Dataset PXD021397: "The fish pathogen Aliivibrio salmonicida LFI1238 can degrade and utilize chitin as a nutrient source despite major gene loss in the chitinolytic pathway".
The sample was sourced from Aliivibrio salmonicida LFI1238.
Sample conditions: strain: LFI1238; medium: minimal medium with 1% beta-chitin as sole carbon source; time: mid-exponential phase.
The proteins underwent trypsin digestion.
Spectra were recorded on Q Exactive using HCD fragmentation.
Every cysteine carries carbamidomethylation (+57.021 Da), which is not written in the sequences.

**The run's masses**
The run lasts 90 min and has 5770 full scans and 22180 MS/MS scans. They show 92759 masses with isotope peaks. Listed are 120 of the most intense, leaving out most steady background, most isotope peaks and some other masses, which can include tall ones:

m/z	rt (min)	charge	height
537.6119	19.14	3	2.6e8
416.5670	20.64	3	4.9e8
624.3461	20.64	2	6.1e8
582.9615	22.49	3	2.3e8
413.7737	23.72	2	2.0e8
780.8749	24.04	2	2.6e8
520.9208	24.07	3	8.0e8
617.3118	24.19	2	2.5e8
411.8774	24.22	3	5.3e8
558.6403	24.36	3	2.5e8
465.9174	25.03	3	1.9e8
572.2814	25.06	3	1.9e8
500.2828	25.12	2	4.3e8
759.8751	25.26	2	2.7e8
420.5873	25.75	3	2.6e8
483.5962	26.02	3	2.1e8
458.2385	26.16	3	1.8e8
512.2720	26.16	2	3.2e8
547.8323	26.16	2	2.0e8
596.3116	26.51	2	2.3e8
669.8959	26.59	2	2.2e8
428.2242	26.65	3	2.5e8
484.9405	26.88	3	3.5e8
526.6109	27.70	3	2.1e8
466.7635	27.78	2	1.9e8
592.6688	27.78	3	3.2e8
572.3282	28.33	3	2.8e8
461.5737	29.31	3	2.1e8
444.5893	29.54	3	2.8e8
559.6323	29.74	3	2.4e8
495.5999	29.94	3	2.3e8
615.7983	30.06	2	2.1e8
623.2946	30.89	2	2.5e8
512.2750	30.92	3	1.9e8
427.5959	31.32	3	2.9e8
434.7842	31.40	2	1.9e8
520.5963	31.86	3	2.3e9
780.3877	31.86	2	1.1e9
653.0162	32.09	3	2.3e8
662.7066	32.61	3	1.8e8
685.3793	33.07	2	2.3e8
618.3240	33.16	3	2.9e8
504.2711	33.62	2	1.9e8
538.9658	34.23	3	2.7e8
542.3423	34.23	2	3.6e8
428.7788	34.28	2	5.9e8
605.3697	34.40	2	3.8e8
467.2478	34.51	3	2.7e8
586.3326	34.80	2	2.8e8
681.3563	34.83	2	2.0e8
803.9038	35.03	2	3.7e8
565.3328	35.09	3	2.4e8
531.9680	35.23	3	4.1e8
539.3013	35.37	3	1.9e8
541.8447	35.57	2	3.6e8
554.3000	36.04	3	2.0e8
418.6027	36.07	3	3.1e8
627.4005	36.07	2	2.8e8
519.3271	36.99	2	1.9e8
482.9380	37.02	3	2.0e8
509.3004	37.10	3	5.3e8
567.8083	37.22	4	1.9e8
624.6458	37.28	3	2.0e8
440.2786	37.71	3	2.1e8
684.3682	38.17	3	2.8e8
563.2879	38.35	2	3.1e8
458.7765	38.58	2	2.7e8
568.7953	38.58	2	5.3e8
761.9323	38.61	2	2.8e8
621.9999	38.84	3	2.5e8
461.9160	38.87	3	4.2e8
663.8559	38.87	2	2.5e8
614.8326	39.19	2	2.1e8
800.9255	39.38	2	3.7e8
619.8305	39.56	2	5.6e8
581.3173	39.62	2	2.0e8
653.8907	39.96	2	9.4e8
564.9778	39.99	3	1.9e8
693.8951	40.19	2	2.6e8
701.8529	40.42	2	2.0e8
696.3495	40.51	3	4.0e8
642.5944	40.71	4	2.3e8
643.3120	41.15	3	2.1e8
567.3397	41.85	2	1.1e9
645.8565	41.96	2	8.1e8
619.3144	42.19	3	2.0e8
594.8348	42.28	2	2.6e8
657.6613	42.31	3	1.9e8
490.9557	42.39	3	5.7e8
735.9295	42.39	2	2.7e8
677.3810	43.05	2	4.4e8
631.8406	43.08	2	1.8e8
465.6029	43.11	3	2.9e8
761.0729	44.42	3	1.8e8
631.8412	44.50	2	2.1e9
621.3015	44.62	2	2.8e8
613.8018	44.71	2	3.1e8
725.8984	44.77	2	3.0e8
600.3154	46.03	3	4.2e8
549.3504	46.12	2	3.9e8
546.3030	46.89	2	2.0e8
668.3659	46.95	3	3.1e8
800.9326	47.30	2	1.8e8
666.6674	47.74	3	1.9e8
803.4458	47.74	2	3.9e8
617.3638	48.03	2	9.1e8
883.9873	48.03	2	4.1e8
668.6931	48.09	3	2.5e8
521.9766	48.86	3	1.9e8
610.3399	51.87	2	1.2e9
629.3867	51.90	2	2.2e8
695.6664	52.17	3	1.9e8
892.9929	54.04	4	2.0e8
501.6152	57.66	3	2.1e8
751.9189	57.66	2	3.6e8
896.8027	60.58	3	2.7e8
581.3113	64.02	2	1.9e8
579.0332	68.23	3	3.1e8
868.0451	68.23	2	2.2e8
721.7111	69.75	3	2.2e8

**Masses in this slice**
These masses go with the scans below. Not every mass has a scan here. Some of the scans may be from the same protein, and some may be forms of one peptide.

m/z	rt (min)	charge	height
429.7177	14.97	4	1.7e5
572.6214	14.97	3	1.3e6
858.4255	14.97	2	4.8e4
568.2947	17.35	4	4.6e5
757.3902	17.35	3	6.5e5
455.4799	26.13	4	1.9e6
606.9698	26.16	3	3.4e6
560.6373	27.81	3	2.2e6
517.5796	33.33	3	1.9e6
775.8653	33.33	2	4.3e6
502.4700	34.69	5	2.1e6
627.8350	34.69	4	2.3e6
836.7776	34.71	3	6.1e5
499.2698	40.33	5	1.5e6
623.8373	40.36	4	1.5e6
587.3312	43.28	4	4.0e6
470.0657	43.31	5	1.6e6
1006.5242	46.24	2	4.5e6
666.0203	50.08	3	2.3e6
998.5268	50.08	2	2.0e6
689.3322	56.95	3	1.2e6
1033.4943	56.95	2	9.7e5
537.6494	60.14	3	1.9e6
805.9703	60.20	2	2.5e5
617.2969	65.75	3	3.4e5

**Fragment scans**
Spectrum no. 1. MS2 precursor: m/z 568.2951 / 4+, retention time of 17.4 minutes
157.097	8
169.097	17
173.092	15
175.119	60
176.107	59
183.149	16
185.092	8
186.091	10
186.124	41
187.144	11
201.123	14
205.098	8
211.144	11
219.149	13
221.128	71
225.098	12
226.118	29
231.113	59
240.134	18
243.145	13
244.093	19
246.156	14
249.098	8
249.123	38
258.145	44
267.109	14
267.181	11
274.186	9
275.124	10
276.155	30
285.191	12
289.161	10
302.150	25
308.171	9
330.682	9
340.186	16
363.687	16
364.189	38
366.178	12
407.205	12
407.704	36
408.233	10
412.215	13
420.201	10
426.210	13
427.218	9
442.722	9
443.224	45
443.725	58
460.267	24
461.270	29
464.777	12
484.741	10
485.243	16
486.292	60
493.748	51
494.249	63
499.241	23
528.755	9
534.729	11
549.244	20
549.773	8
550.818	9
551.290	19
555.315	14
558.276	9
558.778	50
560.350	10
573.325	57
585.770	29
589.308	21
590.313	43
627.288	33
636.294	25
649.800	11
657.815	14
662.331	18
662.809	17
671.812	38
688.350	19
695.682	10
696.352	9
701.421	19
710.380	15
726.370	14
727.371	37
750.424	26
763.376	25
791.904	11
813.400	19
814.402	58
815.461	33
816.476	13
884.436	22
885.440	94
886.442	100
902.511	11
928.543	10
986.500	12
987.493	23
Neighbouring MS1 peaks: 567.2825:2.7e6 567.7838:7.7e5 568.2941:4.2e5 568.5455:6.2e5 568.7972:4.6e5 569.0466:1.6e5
Candidate: GKVEHHYGFDTAINKSPIEK [99%]
From: MOSC domain-containing protein (VSAL_I1485, B6EL70)
Peak annotations: 486.292 y4; 573.325 y5; 258.145 y2-18; 186.124 b2; 671.812 b12^2; 627.288 b11-18^2; 815.461 y7; 276.155 y2; 585.770 b10^2; 636.294 b11^2; 884.436 b16-17^2; 551.290 b5; 688.350 b6; 701.421 y6; 662.809 b12-18^2; 169.097 b2-17; 340.186 int. PIE; 710.380 y13^2; 555.315 y5-18; 426.210 b7^2; 366.178 int. VEH; 285.191 b3; 464.777 y8^2; 267.181 b3-18; 791.904 y14^2; 928.543 y8; 408.233 y7^2; 695.682 y18^3; 427.218 int. SPIE; 550.818 y10^2
Probably co-isolated: FTASHEWVR (2+, m/z 566.78): 175.119 y1; 249.123 b2; 274.186 y2; 460.267 y3; 589.308 y4; 726.370 y5; 813.400 y6

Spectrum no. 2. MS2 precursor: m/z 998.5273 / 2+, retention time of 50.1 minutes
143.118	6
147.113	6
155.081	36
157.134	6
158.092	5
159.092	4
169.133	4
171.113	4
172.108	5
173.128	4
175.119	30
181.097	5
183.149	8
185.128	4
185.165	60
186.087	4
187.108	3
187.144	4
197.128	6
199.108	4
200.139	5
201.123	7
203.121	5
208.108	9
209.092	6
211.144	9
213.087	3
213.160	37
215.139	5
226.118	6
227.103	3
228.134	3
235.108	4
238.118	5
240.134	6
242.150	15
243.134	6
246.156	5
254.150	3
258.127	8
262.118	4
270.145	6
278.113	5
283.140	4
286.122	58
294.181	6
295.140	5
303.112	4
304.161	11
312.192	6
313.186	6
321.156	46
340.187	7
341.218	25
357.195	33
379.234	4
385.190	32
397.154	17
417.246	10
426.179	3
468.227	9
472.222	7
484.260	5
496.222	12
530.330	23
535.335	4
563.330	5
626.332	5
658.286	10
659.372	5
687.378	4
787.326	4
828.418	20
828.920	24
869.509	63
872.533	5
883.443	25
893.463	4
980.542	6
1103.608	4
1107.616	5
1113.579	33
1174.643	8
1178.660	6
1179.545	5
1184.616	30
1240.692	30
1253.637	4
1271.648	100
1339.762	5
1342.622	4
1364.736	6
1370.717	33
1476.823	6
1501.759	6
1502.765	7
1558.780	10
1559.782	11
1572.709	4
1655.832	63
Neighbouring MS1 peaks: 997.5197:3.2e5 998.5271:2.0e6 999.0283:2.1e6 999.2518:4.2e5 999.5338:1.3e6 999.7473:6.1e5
Candidate: VIQPGMVSADEPLELIER [99%]
From: MOSC domain-containing protein (VSAL_I1485, B6EL70)
Peak annotations: 1271.648 y11; 869.509 y7; 1655.832 y15; 185.165 a2; 286.122 int. PGM; 213.160 b2; 155.081 int. PG; 1113.579 y9; 1370.717 y12; 385.190 int. PGMV; 175.119 y1; 1184.616 y10; 341.218 b3; 883.443 y16-18^2; 828.920 y15^2 isotope; 530.330 y4; 828.418 y15^2; 242.150 int. IQ; 1559.782 y14 isotope; 304.161 y2; 1558.780 y14; 417.246 y3; 211.144 int. PL; 183.149 int. PL-28; 1502.765 y13 isotope; 472.222 int. PGMVS; 340.187 int. EPL; 980.542 y8-18; 226.118 int. QP; 1501.759 y13; 209.092 int. EP-18; 243.134 int. LE; 659.372 y5; 626.332 b6; 215.139 int. LE-28; 158.092 y1-17; 199.108 int. EP-28; 283.140 int. QPG; 1253.637 y11-18; 187.108 int. VS; 227.103 int. EP

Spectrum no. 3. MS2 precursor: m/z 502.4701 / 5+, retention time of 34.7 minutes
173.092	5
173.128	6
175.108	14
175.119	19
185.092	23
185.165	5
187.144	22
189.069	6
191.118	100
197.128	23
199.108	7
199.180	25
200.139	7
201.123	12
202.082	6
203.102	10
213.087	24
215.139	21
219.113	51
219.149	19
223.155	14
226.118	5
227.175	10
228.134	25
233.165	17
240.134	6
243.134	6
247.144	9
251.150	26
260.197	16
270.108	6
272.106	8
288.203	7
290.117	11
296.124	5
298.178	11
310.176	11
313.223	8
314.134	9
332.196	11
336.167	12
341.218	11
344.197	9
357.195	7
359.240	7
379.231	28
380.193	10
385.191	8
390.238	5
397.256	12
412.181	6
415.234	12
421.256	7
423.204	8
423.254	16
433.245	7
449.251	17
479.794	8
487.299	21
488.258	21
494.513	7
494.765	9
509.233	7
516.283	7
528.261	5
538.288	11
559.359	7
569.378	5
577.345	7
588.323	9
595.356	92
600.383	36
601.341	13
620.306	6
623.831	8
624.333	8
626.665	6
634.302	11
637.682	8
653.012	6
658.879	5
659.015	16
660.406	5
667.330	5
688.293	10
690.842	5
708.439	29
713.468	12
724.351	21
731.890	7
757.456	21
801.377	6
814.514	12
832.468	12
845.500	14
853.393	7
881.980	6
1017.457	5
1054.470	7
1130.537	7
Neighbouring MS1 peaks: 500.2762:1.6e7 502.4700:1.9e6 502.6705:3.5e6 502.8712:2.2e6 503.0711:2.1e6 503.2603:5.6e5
Candidate: AFLTTPDTAKDM(+15.99)LEIHLPTHLK [99%]
From: Transposase (VSAL_I0029, B6ENY2)
Peak annotations: 191.118 a2; 595.356 y5; 219.113 b2; 708.439 y6; 488.258 y12^3; 449.251 int. HLPT; 260.197 y2; 659.015 y17^3; 423.254 y7^2; 845.500 y7; 397.256 y3; 336.167 int. PTH; 415.234 b4-18; 332.196 b3; 380.193 int. EIH; 588.323 y15^3; 314.134 int. TPD; 479.794 y8^2; 433.245 b4; 516.283 b5-18; 731.890 y12^2; 577.345 y5-18; 626.665 y16^3; 881.980 y15^2; 296.124 int. TPD-18

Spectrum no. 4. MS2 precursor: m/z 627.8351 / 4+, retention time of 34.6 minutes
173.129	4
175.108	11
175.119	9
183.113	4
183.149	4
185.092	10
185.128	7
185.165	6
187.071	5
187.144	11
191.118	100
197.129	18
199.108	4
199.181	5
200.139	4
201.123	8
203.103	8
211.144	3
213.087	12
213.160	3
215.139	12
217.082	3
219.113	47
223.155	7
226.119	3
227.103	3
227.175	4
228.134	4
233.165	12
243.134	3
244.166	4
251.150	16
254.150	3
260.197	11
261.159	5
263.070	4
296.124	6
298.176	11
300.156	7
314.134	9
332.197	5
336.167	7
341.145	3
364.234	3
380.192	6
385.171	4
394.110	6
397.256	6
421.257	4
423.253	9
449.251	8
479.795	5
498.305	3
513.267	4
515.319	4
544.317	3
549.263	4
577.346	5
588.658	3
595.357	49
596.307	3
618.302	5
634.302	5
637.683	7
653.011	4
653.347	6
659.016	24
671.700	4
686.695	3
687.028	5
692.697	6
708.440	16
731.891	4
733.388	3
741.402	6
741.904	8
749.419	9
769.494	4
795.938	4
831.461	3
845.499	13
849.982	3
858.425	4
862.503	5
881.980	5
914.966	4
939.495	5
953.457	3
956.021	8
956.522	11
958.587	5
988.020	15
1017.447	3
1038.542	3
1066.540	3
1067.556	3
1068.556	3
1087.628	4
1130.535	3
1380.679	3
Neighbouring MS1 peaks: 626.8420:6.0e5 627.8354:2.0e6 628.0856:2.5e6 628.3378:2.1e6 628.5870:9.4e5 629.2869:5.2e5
The same neutral mass as scan 3, at another charge and at about the same time. Recurring here: that scan's y5, y6, y7, y7^2, y8^2, y12^2, y15^2 and y17^3.
Candidate: AFLTTPDTAKDM(+15.99)LEIHLPTHLK [99%]
From: Transposase (VSAL_I0029, B6ENY2)
Peak annotations: 191.118 a2; 595.357 y5; 219.113 b2; 659.016 y17^3; 197.129 int. LT-18; 251.150 int. IH; 708.440 y6; 988.020 y17^2; 845.499 y7; 213.087 int. PD; 233.165 int. FL-28; 215.139 int. LT; 260.197 y2; 175.108 int. TT-28; 956.522 y17-64^2 isotope; 187.144 int. LT-28; 185.092 int. PD-28; 314.134 int. TPD; 423.253 y7^2; 449.251 int. HLPT; 956.021 y17-64^2; 203.103 int. TT; 336.167 int. PTH; 223.155 int. IH-28; 300.156 int. TTP; 397.256 y3; 296.124 int. TPD-18; 380.192 int. EIH; 692.697 y18^3; 958.587 y8; 479.795 y8^2; 881.980 y15^2; 577.346 y5-18; 261.159 int. FL; 332.197 b3; 939.495 y16^2; 1087.628 y9; 199.108 int. TP; 263.070 int. DM(+15.99); 200.139 int. AK; 795.938 y13^2; 183.149 int. LP-28; 731.891 y12^2; 385.171 int. PDTA; 513.267 int. PDTAK; 849.982 y15-64^2; 544.317 y9^2; 211.144 int. LP; 364.234 int. IHL; 217.082 int. DT; 1038.542 y18^2; 831.461 y14^2; 243.134 int. LE; 498.305 y4

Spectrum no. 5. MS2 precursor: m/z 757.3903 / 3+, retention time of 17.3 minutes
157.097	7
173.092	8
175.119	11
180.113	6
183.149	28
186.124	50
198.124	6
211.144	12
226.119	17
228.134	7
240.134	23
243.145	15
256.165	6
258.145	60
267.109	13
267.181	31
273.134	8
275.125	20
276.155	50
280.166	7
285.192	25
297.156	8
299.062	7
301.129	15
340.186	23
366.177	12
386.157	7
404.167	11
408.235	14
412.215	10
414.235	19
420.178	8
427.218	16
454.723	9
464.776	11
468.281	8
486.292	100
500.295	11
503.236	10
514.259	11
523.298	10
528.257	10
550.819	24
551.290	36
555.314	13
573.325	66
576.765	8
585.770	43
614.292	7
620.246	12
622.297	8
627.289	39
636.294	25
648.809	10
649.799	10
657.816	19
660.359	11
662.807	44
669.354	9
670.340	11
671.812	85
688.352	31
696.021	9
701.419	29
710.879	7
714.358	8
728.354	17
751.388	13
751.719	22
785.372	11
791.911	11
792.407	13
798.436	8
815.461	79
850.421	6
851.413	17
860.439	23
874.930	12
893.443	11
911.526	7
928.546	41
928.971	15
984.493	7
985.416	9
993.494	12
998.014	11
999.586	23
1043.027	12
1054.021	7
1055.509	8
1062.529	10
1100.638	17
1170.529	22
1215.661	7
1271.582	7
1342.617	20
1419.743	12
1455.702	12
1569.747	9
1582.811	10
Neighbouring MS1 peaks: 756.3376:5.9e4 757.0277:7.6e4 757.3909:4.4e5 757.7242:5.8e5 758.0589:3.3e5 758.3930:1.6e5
Same neutral mass as scan 1, in a different charge state and at about the same time. The peaks in common include scan 1's y5, y6, y7, y7^2, y8, y8^2, y10^2 and y14^2.
Candidate: GKVEHHYGFDTAINKSPIEK [99%]
From: MOSC domain-containing protein (VSAL_I1485, B6EL70)
Peak annotations: 486.292 y4; 671.812 b12^2; 815.461 y7; 573.325 y5; 258.145 y2-18; 186.124 b2; 276.155 y2; 662.807 b12-18^2; 585.770 b10^2; 928.546 y8; 627.289 b11-18^2; 551.290 b5; 267.181 b3-18; 688.352 b6; 701.419 y6; 183.149 int. PI-28; 285.192 b3; 636.294 b11^2; 550.819 y10^2; 999.586 y9; 860.439 y15^2; 340.186 int. PIE; 751.719 precursor-17^3; 1170.529 b10; 275.125 int. HH; 1342.617 b12; 414.235 b4; 1100.638 y10; 851.413 b7; 728.354 b13^2; 427.218 int. SPIE; 928.971 y16^2; 301.129 int. HY; 243.145 int. NK; 408.235 y7^2; 555.314 y5-18; 751.388 precursor-18^3; 792.407 y14^2 isotope; 267.109 int. EH; 211.144 int. PI; 366.177 int. VEH; 1043.027 y18^2; 993.494 y17^2; 1419.743 y13; 1455.702 b13; 404.167 int. EHH; 670.340 b6-18; 660.359 a6; 791.911 y14^2; 785.372 b14^2; 500.295 y9^2; 998.014 b18^2; 464.776 y8^2; 523.298 a5; 1582.811 y14; 528.257 b9^2; 503.236 int. VEHH; 1062.529 b19^2; 454.723 b8^2; 1569.747 b14; 1055.509 b9; 468.281 y4-18; 576.765 b10-18^2; 273.134 int. HY-28; 798.436 y7-17; 173.092 int. TA; 984.493 y17-18^2; 1215.661 y11; 228.134 int. IN; 1271.582 b11; 386.157 int. EHH-18; 911.526 y8-17; 1054.021 b19-17^2

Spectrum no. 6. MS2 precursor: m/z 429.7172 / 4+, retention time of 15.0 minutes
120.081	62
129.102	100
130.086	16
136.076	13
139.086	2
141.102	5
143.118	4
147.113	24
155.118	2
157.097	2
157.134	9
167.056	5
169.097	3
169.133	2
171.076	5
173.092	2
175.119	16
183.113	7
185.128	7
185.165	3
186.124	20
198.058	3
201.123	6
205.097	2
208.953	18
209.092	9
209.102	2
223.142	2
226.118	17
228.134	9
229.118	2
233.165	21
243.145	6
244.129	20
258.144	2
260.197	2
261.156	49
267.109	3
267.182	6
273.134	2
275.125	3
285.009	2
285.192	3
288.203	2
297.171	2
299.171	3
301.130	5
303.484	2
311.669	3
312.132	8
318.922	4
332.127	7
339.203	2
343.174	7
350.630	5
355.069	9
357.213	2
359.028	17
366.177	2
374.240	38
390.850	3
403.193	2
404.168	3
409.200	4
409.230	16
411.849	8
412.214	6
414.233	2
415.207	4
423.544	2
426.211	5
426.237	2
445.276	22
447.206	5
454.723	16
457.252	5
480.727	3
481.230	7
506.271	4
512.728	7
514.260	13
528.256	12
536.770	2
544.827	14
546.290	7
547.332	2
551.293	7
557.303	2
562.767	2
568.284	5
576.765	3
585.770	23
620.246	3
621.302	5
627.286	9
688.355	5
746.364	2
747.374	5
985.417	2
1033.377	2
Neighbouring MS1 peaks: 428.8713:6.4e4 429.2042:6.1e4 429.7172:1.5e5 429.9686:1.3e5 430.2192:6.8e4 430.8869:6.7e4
Compared with scan 5, this peptide measures about 554.31 Da lighter. Shared peaks include scan 5's b2, b3, b4, b5, b6, b8^2, b9^2 and b10^2. Shifted by that mass, divided by the ion's charge: scan 5's y6 to 147.113 (y1 here), y7 to 261.156 (y2 here), y8 to 374.240 (y3 here), y9 to 445.276 (y4 here), y9^2 to 223.142 (y4^2 here).
Candidate: GKVEHHYGFDTAINK [99%]
From: MOSC domain-containing protein (VSAL_I1485, B6EL70)
Peak annotations: 129.102 y1-18; 120.081 immonium F; 261.156 y2; 374.240 y3; 147.113 y1; 585.770 b10^2; 445.276 y4; 244.129 y2-17; 186.124 b2; 454.723 b8^2; 130.086 y1-17; 136.076 immonium Y; 528.256 b9^2; 157.134 int. AI-28; 627.286 b11-18^2; 228.134 int. IN; 185.128 int. AI; 551.293 b5; 201.123 int. VE-28; 267.182 b3-18; 243.145 y2-18; 301.130 int. HY; 426.211 b7^2; 688.355 b6; 285.192 b3; 169.097 b2-17; 275.125 int. HH; 576.765 b10-18^2; 404.168 int. EHH; 390.850 b10^3; 267.109 int. EH; 299.171 int. AIN; 273.134 int. HY-28; 223.142 y4^2; 366.177 int. VEH; 205.097 int. GF; 414.233 b4; 173.092 int. TA; 229.118 int. VE; 357.213 y3-17; 303.484 b8^3

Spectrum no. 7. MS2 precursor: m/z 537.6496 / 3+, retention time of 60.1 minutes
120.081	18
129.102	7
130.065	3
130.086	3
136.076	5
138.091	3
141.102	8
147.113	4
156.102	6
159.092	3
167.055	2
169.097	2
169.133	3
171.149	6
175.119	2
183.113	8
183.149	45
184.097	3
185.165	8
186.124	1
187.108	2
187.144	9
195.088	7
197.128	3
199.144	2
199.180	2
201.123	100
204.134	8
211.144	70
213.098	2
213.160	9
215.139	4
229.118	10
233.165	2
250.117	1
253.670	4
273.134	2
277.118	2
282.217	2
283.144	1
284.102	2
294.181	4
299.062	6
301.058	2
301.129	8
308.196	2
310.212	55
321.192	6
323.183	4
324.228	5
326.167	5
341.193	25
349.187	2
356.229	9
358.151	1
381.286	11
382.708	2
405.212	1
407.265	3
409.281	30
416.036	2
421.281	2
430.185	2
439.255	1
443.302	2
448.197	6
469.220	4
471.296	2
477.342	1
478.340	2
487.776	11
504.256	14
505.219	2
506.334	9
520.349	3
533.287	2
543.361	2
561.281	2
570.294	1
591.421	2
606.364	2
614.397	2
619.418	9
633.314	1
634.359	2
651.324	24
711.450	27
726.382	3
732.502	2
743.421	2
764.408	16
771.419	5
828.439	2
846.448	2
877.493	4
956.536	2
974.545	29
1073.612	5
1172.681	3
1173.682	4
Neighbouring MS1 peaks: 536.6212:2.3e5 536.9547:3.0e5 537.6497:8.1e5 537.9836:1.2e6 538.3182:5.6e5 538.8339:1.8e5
Candidate: DLPLVVPLLFYHGK [99%]
From: Transposase (VSAL_I0029, B6ENY2)
Peak annotations: 201.123 a2; 310.212 int. PLV; 409.281 int. PLVV; 974.545 y8; 341.193 y3; 651.324 y5; 120.081 immonium F; 764.408 y6; 504.256 y4; 487.776 y8^2; 229.118 b2; 506.334 int. PLVVP; 619.418 int. PLVVPL; 204.134 y2; 129.102 y1-18; 448.197 int. FYH; 136.076 immonium Y; 1073.612 y9; 324.228 int. LPL; 771.419 int. PLLFYH; 326.167 b3; 877.493 y7; 323.183 y3-18; 1173.682 y10 isotope; 147.113 y1; 1172.681 y10; 130.086 y1-17; 382.708 y6^2; 634.359 int. PLLFY; 471.296 int. PLLF; 561.281 int. LFYH; 187.108 y2-17; 505.219 int. FYHG; 186.124 y2-18; 439.255 b4; 358.151 int. YHG

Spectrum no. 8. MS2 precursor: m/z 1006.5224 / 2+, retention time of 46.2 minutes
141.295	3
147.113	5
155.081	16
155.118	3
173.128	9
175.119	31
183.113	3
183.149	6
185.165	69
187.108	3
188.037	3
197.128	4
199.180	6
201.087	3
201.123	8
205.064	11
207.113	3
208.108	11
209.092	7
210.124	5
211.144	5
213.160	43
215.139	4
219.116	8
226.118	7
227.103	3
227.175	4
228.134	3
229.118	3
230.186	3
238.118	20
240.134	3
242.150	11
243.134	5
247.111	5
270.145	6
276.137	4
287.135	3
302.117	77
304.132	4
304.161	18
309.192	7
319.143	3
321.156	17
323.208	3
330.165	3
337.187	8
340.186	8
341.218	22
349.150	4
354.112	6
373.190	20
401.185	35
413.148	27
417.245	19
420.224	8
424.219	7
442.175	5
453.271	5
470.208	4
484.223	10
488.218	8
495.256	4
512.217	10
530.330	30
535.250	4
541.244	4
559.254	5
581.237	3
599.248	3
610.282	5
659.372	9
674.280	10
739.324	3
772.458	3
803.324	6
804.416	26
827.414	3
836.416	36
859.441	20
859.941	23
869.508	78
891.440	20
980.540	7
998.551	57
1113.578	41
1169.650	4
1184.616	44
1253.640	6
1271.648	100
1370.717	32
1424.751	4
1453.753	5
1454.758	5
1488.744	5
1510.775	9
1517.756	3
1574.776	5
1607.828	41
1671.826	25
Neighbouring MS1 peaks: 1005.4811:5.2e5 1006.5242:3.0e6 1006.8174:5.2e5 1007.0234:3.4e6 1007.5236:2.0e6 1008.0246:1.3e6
Compared with scan 2, the neutral mass is about 15.99 Da heavier. The peaks in common include that scan's y3, y4, y5, y7, y9, y10, y11 and y12. Moved by the same mass, divided by the ion's charge: scan 2's y13 to 1517.756, y14 to 1574.776, y15 to 1671.826, y15^2 to 836.416.
Candidate: VIQPGM(+15.99)VSADEPLELIER [99%]
From: MOSC domain-containing protein (VSAL_I1485, B6EL70)
Peak annotations: 1271.648 y11; 869.508 y7; 302.117 int. PGM(+15.99); 185.165 a2; 998.551 y8; 1184.616 y10; 213.160 b2; 1113.578 y9; 1607.828 y15-64; 836.416 y15^2; 401.185 int. PGM(+15.99)V; 1370.717 y12; 175.119 y1; 530.330 y4; 804.416 y15-64^2; 1671.826 y15; 341.218 b3; 891.440 y16-18^2; 417.245 y3; 304.161 y2; 155.081 int. PG; 242.150 int. IQ; 205.064 int. GM(+15.99); 659.372 y5; 1510.775 y14-64; 219.116 int. M(+15.99)V-28; 488.218 int. PGM(+15.99)VS; 340.186 int. EPL; 209.092 int. EP-18; 980.540 y8-18; 226.118 int. QP; 199.180 int. LI-28; 1253.640 y11-18; 183.149 int. PL-28; 247.111 int. M(+15.99)V; 1574.776 y14; 243.134 int. LE; 211.144 int. PL; 453.271 int. PLEL; 559.254 int. PGM(+15.99)VSA; 1454.758 y13-64 isotope; 1453.753 y13-64; 215.139 int. LE-28; 304.132 int. GM(+15.99)V; 227.175 int. LI; 227.103 int. EP; 287.135 y2-17; 323.208 b3-18; 827.414 y15-18^2; 187.108 int. VS; 1517.756 y13; 772.458 y6

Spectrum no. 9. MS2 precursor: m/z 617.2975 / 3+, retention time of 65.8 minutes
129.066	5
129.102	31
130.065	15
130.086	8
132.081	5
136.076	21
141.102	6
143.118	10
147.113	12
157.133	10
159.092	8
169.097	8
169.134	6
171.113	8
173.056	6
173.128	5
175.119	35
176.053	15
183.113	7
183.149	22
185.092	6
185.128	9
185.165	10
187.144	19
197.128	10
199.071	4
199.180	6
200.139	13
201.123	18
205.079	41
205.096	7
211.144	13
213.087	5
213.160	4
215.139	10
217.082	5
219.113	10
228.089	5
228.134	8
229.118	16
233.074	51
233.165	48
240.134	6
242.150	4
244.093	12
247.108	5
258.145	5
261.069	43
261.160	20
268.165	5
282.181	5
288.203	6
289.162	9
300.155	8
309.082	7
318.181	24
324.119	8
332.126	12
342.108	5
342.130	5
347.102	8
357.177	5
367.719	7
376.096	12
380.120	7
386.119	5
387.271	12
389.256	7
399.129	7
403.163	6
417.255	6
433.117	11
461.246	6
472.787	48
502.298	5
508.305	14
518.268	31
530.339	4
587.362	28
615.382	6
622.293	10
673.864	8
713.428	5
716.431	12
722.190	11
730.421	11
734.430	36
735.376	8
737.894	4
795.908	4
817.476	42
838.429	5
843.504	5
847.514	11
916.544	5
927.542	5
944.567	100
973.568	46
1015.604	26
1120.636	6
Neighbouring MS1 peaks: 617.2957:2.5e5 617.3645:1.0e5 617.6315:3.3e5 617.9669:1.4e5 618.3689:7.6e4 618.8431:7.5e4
Candidate: no confident match

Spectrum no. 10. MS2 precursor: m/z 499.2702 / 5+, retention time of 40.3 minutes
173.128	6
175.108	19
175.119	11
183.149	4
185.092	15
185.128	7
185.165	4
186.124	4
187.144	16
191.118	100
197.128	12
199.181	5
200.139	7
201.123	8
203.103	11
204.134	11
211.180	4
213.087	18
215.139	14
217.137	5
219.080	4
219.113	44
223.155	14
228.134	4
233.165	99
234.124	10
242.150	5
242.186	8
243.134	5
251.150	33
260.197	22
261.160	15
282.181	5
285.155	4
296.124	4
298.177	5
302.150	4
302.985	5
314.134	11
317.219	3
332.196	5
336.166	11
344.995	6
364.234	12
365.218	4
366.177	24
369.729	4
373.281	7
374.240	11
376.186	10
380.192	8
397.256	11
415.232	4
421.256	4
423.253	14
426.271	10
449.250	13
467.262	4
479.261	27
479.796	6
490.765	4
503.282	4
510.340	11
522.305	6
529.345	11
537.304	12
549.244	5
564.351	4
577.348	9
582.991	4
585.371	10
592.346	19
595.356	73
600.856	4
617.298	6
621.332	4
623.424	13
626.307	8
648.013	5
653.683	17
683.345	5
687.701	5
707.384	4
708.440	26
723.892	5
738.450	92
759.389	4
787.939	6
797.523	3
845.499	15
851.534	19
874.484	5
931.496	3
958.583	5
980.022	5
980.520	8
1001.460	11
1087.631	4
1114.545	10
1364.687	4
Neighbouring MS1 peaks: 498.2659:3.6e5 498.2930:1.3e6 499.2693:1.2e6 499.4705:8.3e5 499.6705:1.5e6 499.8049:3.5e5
Relative to scan 4, the neutral mass is about 16.00 Da lighter. Shared peaks include scan 4's y3, y5, y6, y7, y7^2, y8, y8^2 and y9. Shifted by that mass, divided by the ion's charge: that scan's y12^2 to 723.892, y13^2 to 787.939, y16^2 to 931.496, y17^2 to 980.022, y17^3 to 653.683.
Candidate: AFLTTPDTAKDMLEIHLPTHLK [99%]
From: Transposase (VSAL_I0029, B6ENY2)
Peak annotations: 191.118 a2; 595.356 y5; 219.113 b2; 708.440 y6; 260.197 y2; 592.346 y10-17^2; 653.683 y17^3; 845.499 y7; 423.253 y7^2; 449.250 int. HLPT; 364.234 int. IHL; 336.166 int. PTH; 397.256 y3; 314.134 int. TPD; 577.348 y5-18; 380.192 int. EIH; 980.520 y17^2 isotope; 242.186 y2-18; 479.796 y8^2; 787.939 y13^2; 958.583 y8; 332.196 b3; 980.022 y17^2; 723.892 y12^2; 600.856 y10^2; 296.124 int. TPD-18; 582.991 y15^3; 621.332 y16^3; 415.232 b4-18; 1087.631 y9; 931.496 y16^2
Probably co-isolated: IAGINIPDHKHAVIALTAIYGIGK (5+, m/z 497.89): 185.128 b2; 204.134 y2; 242.150 b3; 317.219 y3; 374.240 y4; 537.304 y5

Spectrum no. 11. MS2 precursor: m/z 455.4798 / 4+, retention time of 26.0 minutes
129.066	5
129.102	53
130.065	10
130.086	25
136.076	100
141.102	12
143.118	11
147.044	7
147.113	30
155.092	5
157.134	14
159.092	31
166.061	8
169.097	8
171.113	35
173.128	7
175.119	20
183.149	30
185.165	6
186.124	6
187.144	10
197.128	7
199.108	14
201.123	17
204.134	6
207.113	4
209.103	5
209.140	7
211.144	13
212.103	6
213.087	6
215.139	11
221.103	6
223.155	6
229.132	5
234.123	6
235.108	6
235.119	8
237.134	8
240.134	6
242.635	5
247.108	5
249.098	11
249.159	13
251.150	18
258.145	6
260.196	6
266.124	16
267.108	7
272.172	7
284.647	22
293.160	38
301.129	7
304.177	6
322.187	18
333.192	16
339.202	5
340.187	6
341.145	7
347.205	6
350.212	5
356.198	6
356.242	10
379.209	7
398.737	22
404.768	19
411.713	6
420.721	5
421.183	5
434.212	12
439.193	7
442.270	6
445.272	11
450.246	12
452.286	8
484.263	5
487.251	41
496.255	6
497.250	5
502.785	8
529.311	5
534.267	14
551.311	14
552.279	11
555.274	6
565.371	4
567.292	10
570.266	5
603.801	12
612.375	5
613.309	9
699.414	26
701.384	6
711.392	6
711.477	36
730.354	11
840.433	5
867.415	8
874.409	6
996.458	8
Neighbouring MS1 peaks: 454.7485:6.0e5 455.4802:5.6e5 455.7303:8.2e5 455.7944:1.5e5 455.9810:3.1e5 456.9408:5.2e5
Candidate: ALHQYPLEHYAYWK [99%]
From: MOSC domain-containing protein (VSAL_I1485, B6EL70)
Peak annotations: 136.076 immonium Y; 129.102 y1-18; 159.092 immonium W; 147.113 y1; 130.086 y1-17; 322.187 b3; 333.192 y2; 157.134 a2; 434.212 y6^2; 603.801 y9^2; 450.246 b4; 730.354 y5; 567.292 y4; 613.309 b5; 867.415 y6; 996.458 y7; 379.209 int. LHQ; 304.177 b3-18; 555.274 y8^2; 496.255 y3; 340.187 int. PLE
Probably co-isolated: HVDSLITIPNEK (3+, m/z 455.92): 237.134 b2; 439.193 b4; 487.251 y4; 552.279 b5; 701.384 y6

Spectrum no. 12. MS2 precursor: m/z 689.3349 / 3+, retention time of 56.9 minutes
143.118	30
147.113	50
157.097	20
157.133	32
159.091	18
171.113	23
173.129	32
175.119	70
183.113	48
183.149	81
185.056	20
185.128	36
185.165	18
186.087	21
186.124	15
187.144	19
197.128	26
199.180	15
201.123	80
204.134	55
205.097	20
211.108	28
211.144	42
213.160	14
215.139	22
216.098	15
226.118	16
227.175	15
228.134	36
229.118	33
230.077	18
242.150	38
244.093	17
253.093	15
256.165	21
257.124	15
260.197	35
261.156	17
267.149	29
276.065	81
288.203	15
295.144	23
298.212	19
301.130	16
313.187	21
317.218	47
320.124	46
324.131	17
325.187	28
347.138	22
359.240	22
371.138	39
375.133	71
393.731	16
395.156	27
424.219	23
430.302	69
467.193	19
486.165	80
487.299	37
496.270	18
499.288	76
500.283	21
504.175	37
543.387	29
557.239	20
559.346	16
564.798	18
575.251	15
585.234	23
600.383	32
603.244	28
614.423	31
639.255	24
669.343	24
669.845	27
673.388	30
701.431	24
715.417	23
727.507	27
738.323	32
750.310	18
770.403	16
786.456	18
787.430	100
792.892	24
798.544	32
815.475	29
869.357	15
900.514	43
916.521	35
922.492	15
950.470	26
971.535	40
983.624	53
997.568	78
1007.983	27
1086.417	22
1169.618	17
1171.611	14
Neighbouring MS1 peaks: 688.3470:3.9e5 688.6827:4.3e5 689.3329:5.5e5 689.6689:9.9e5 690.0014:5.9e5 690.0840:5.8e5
Candidate: EVCDVFFGDPLNNEGLLK [99%]
From: MOSC domain-containing protein (VSAL_I1485, B6EL70)
Peak annotations: 787.430 y7; 486.165 b4-18; 201.123 a2; 997.568 y9; 499.288 y9^2; 375.133 int. VCD; 430.302 y4; 147.113 y1; 320.124 int. FGD; 900.514 y8; 371.138 b3-18; 504.175 b4; 260.197 y2; 229.118 b2; 673.388 y6; 603.244 b5; 211.108 b2-18; 325.187 int. PLN; 585.234 b5-18; 187.144 y3^2; 467.193 int. FFGD; 750.310 b6; 1169.618 y11; 770.403 y7-17; 559.346 y5; 575.251 a5

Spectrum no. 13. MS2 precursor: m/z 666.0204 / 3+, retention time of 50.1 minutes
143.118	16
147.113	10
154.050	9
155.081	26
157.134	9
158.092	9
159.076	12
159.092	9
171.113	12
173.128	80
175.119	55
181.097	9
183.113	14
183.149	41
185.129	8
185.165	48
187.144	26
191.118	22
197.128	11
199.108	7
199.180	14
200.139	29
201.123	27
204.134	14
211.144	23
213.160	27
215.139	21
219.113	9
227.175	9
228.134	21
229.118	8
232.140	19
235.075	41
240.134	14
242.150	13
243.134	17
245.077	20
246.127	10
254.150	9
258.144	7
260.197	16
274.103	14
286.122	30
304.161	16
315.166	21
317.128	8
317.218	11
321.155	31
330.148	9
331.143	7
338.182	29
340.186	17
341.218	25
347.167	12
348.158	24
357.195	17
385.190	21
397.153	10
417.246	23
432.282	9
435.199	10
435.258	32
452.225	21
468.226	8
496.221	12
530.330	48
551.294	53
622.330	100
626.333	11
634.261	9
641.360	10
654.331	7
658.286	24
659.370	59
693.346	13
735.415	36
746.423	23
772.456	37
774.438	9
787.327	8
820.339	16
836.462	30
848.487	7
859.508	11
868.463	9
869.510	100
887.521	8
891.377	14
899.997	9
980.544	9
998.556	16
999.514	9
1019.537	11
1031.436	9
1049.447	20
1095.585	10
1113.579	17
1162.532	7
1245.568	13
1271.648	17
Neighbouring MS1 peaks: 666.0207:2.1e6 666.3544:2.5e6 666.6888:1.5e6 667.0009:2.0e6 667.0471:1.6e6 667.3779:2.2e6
Same neutral mass as scan 2, at another charge and at about the same time. Recurring here: scan 2's y1, y2, y3, y4, y5, y7, y9 and y11.
Candidate: VIQPGMVSADEPLELIER [99%]
From: MOSC domain-containing protein (VSAL_I1485, B6EL70)
Peak annotations: 869.510 y7; 659.370 y5; 175.119 y1; 185.165 a2; 530.330 y4; 772.456 y6; 435.258 y7^2; 286.122 int. PGM; 213.160 b2; 341.218 b3; 417.246 y3; 385.190 int. PGMV; 1113.579 y9; 340.186 int. EPL; 1271.648 y11; 998.556 y8; 304.161 y2; 274.103 int. SAD; 240.134 int. VSA-18; 626.333 b6; 641.360 y5-18; 158.092 y1-17; 980.544 y8-18; 258.144 int. VSA
Probably co-isolated: AFYDHWATGLTLAVNYR (3+, m/z 666.67): 219.113 b2; 338.182 y2; 452.225 y3; 551.294 y4; 622.330 y5; 634.261 b5; 735.415 y6; 820.339 b6; 836.462 y7; 891.377 b7; 1049.447 b9; 1162.532 b10

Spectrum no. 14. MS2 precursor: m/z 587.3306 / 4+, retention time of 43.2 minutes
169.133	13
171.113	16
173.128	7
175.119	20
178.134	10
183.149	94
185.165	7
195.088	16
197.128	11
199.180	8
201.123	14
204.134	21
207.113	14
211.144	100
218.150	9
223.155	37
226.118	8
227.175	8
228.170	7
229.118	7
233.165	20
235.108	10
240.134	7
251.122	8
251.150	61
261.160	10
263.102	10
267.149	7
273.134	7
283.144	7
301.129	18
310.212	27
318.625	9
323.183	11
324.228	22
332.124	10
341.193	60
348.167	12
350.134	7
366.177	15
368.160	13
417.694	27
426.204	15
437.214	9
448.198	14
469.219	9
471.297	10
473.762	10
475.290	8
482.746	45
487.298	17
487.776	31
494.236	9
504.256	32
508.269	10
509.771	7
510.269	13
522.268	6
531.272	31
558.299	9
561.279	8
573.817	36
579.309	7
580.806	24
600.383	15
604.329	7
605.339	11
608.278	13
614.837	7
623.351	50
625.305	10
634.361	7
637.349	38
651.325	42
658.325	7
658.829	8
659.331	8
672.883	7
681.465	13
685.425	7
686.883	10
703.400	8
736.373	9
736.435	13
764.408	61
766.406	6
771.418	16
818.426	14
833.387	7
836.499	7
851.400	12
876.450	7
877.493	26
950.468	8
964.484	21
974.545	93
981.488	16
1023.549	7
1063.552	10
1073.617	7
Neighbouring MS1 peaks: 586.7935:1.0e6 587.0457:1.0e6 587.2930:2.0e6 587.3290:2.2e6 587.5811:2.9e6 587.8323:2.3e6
Against scan 7, the neutral mass is about 735.37 Da heavier. Shared peaks include that scan's y3, y4, y5, y6, y7, y8, y8^2 and y9. Shifted by that mass: that scan's b2 to 964.484 (b9 here).
Candidate: HLDAGNKDLPLVVPLLFYHGK [99%]
From: Transposase (VSAL_I0029, B6ENY2)
Peak annotations: 211.144 int. LP; 183.149 int. LP-28; 974.545 y8; 251.150 b2; 764.408 y6; 341.193 y3; 482.746 b9^2; 651.325 y5; 637.349 b12^2; 223.155 a2; 504.256 y4; 487.776 y8^2; 531.272 b10^2; 417.694 b8-17^2; 310.212 int. PLV; 877.493 y7; 324.228 int. LPL; 964.484 b9; 204.134 y2; 233.165 int. LF-28; 301.129 int. YH; 195.088 int. HG; 771.418 int. PLLFYH; 366.177 b3; 426.204 b8^2; 201.123 int. LD-28; 448.198 int. FYH; 608.278 b6; 169.133 int. VP-28; 348.167 b3-18; 851.400 b8; 323.183 y3-18; 197.128 int. VP; 686.883 b13^2; 471.297 int. PLLF; 261.160 int. LF; 736.373 b7; 494.236 b5; 437.214 b4; 199.180 int. LL-28; 227.175 int. LL; 561.279 int. LFYH; 833.387 b8-18; 634.361 int. PLLFY; 273.134 int. YH-28; 1073.617 y9; 229.118 int. LD; 522.268 b10-18^2
Probably co-isolated: ALSHTLLMFDSFYDVEEKAK (4+, m/z 586.79): 218.150 y2; 475.290 y4; 510.269 b5; 604.329 y5; 623.351 b6; 703.400 y6; 736.435 b7; 818.426 y7; 981.488 y8

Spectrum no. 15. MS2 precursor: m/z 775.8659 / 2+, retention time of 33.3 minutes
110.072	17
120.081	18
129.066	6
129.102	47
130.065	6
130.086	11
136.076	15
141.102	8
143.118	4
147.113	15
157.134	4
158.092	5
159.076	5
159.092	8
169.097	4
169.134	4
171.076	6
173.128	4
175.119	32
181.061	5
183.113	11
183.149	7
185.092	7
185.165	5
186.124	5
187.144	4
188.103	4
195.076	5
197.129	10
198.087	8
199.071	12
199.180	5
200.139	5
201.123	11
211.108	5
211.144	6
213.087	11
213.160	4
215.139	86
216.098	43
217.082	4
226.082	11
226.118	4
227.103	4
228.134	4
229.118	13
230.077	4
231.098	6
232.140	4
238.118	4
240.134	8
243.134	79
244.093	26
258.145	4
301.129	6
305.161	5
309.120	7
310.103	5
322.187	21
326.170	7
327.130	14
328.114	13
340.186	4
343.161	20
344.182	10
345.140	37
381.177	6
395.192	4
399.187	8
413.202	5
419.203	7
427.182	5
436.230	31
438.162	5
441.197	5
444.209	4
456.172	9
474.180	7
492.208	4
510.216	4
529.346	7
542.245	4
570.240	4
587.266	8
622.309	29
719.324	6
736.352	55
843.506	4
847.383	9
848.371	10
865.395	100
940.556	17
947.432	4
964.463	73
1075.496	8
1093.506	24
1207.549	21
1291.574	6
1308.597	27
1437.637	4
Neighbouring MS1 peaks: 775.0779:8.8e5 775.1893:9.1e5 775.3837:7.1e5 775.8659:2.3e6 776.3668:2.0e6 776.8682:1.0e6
Candidate: IETNEVENWNFR [99%]
From: MOSC domain-containing protein (VSAL_I1485, B6EL70)
Peak annotations: 865.395 y6; 215.139 a2; 243.134 b2; 964.463 y7; 736.352 y5; 216.098 int. TN; 345.140 int. ETN; 175.119 y1; 436.230 y3; 622.309 y4; 1308.597 y10; 244.093 int. NE; 1093.506 y8; 1207.549 y9; 322.187 y2; 343.161 int. NEV; 120.081 immonium F; 327.130 int. ETN-18; 229.118 int. EV; 213.087 int. ET-18; 201.123 int. EV-28; 226.082 int. NE-18; 344.182 b3; 848.371 y6-17; 847.383 y6-18; 587.266 b5; 159.092 immonium W; 198.087 int. TN-18; 1075.496 y8-18; 474.180 int. ETNE; 326.170 b3-18; 419.203 y3-17; 719.324 y11^2; 301.129 int. NW; 231.098 int. ET; 1291.574 y10-17; 441.197 b4-17; 158.092 y1-17; 211.108 int. EV-18; 305.161 y2-17; 444.209 int. TNEV; 188.103 int. TN-28; 947.432 y7-17; 570.240 b5-17; 1437.637 y11

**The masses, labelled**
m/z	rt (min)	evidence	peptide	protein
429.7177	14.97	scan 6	GKVEHHYGFDTAINK	MOSC domain-containing protein (B6EL70)
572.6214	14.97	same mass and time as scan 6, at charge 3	GKVEHHYGFDTAINK	MOSC domain-containing protein (B6EL70)
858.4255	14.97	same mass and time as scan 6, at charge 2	GKVEHHYGFDTAINK	MOSC domain-containing protein (B6EL70)
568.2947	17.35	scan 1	GKVEHHYGFDTAINKSPIEK	MOSC domain-containing protein (B6EL70)
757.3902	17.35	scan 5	GKVEHHYGFDTAINKSPIEK	MOSC domain-containing protein (B6EL70)
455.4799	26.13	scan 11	ALHQYPLEHYAYWK	MOSC domain-containing protein (B6EL70)
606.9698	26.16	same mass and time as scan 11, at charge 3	ALHQYPLEHYAYWK	MOSC domain-containing protein (B6EL70)
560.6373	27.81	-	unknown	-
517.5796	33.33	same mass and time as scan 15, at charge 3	IETNEVENWNFR	MOSC domain-containing protein (B6EL70)
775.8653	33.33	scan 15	IETNEVENWNFR	MOSC domain-containing protein (B6EL70)
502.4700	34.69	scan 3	AFLTTPDTAKDM(+15.99)LEIHLPTHLK	Transposase (B6ENY2)
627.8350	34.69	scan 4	AFLTTPDTAKDM(+15.99)LEIHLPTHLK	Transposase (B6ENY2)
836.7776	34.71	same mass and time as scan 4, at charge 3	AFLTTPDTAKDM(+15.99)LEIHLPTHLK	Transposase (B6ENY2)
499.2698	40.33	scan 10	AFLTTPDTAKDMLEIHLPTHLK	Transposase (B6ENY2)
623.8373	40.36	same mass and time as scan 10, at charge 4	AFLTTPDTAKDMLEIHLPTHLK	Transposase (B6ENY2)
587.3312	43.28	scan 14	HLDAGNKDLPLVVPLLFYHGK	Transposase (B6ENY2)
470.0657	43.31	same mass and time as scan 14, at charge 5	HLDAGNKDLPLVVPLLFYHGK	Transposase (B6ENY2)
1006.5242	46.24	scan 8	VIQPGM(+15.99)VSADEPLELIER	MOSC domain-containing protein (B6EL70)
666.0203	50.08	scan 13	VIQPGMVSADEPLELIER	MOSC domain-containing protein (B6EL70)
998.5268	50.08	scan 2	VIQPGMVSADEPLELIER	MOSC domain-containing protein (B6EL70)
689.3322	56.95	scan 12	EVCDVFFGDPLNNEGLLK	MOSC domain-containing protein (B6EL70)
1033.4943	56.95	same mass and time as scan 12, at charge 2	EVCDVFFGDPLNNEGLLK	MOSC domain-containing protein (B6EL70)
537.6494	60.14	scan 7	DLPLVVPLLFYHGK	Transposase (B6ENY2)
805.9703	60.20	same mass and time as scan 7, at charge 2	DLPLVVPLLFYHGK	Transposase (B6ENY2)
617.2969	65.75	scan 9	unknown	-

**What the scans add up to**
- Scans 1, 2, 5, 6, 8, 11, 12, 13 and 15: 6 peptides of MOSC domain-containing protein (VSAL_I1485, B6EL70). These scans cover residues 12-31, 57-70, 148-165, 174-191 and 210-221 of its 232 residues.
- Scans 3, 4, 7, 10 and 14: 3 peptides of Transposase (VSAL_I0029, B6ENY2). These scans cover residues 16-37 and 106-126 of its 320 residues.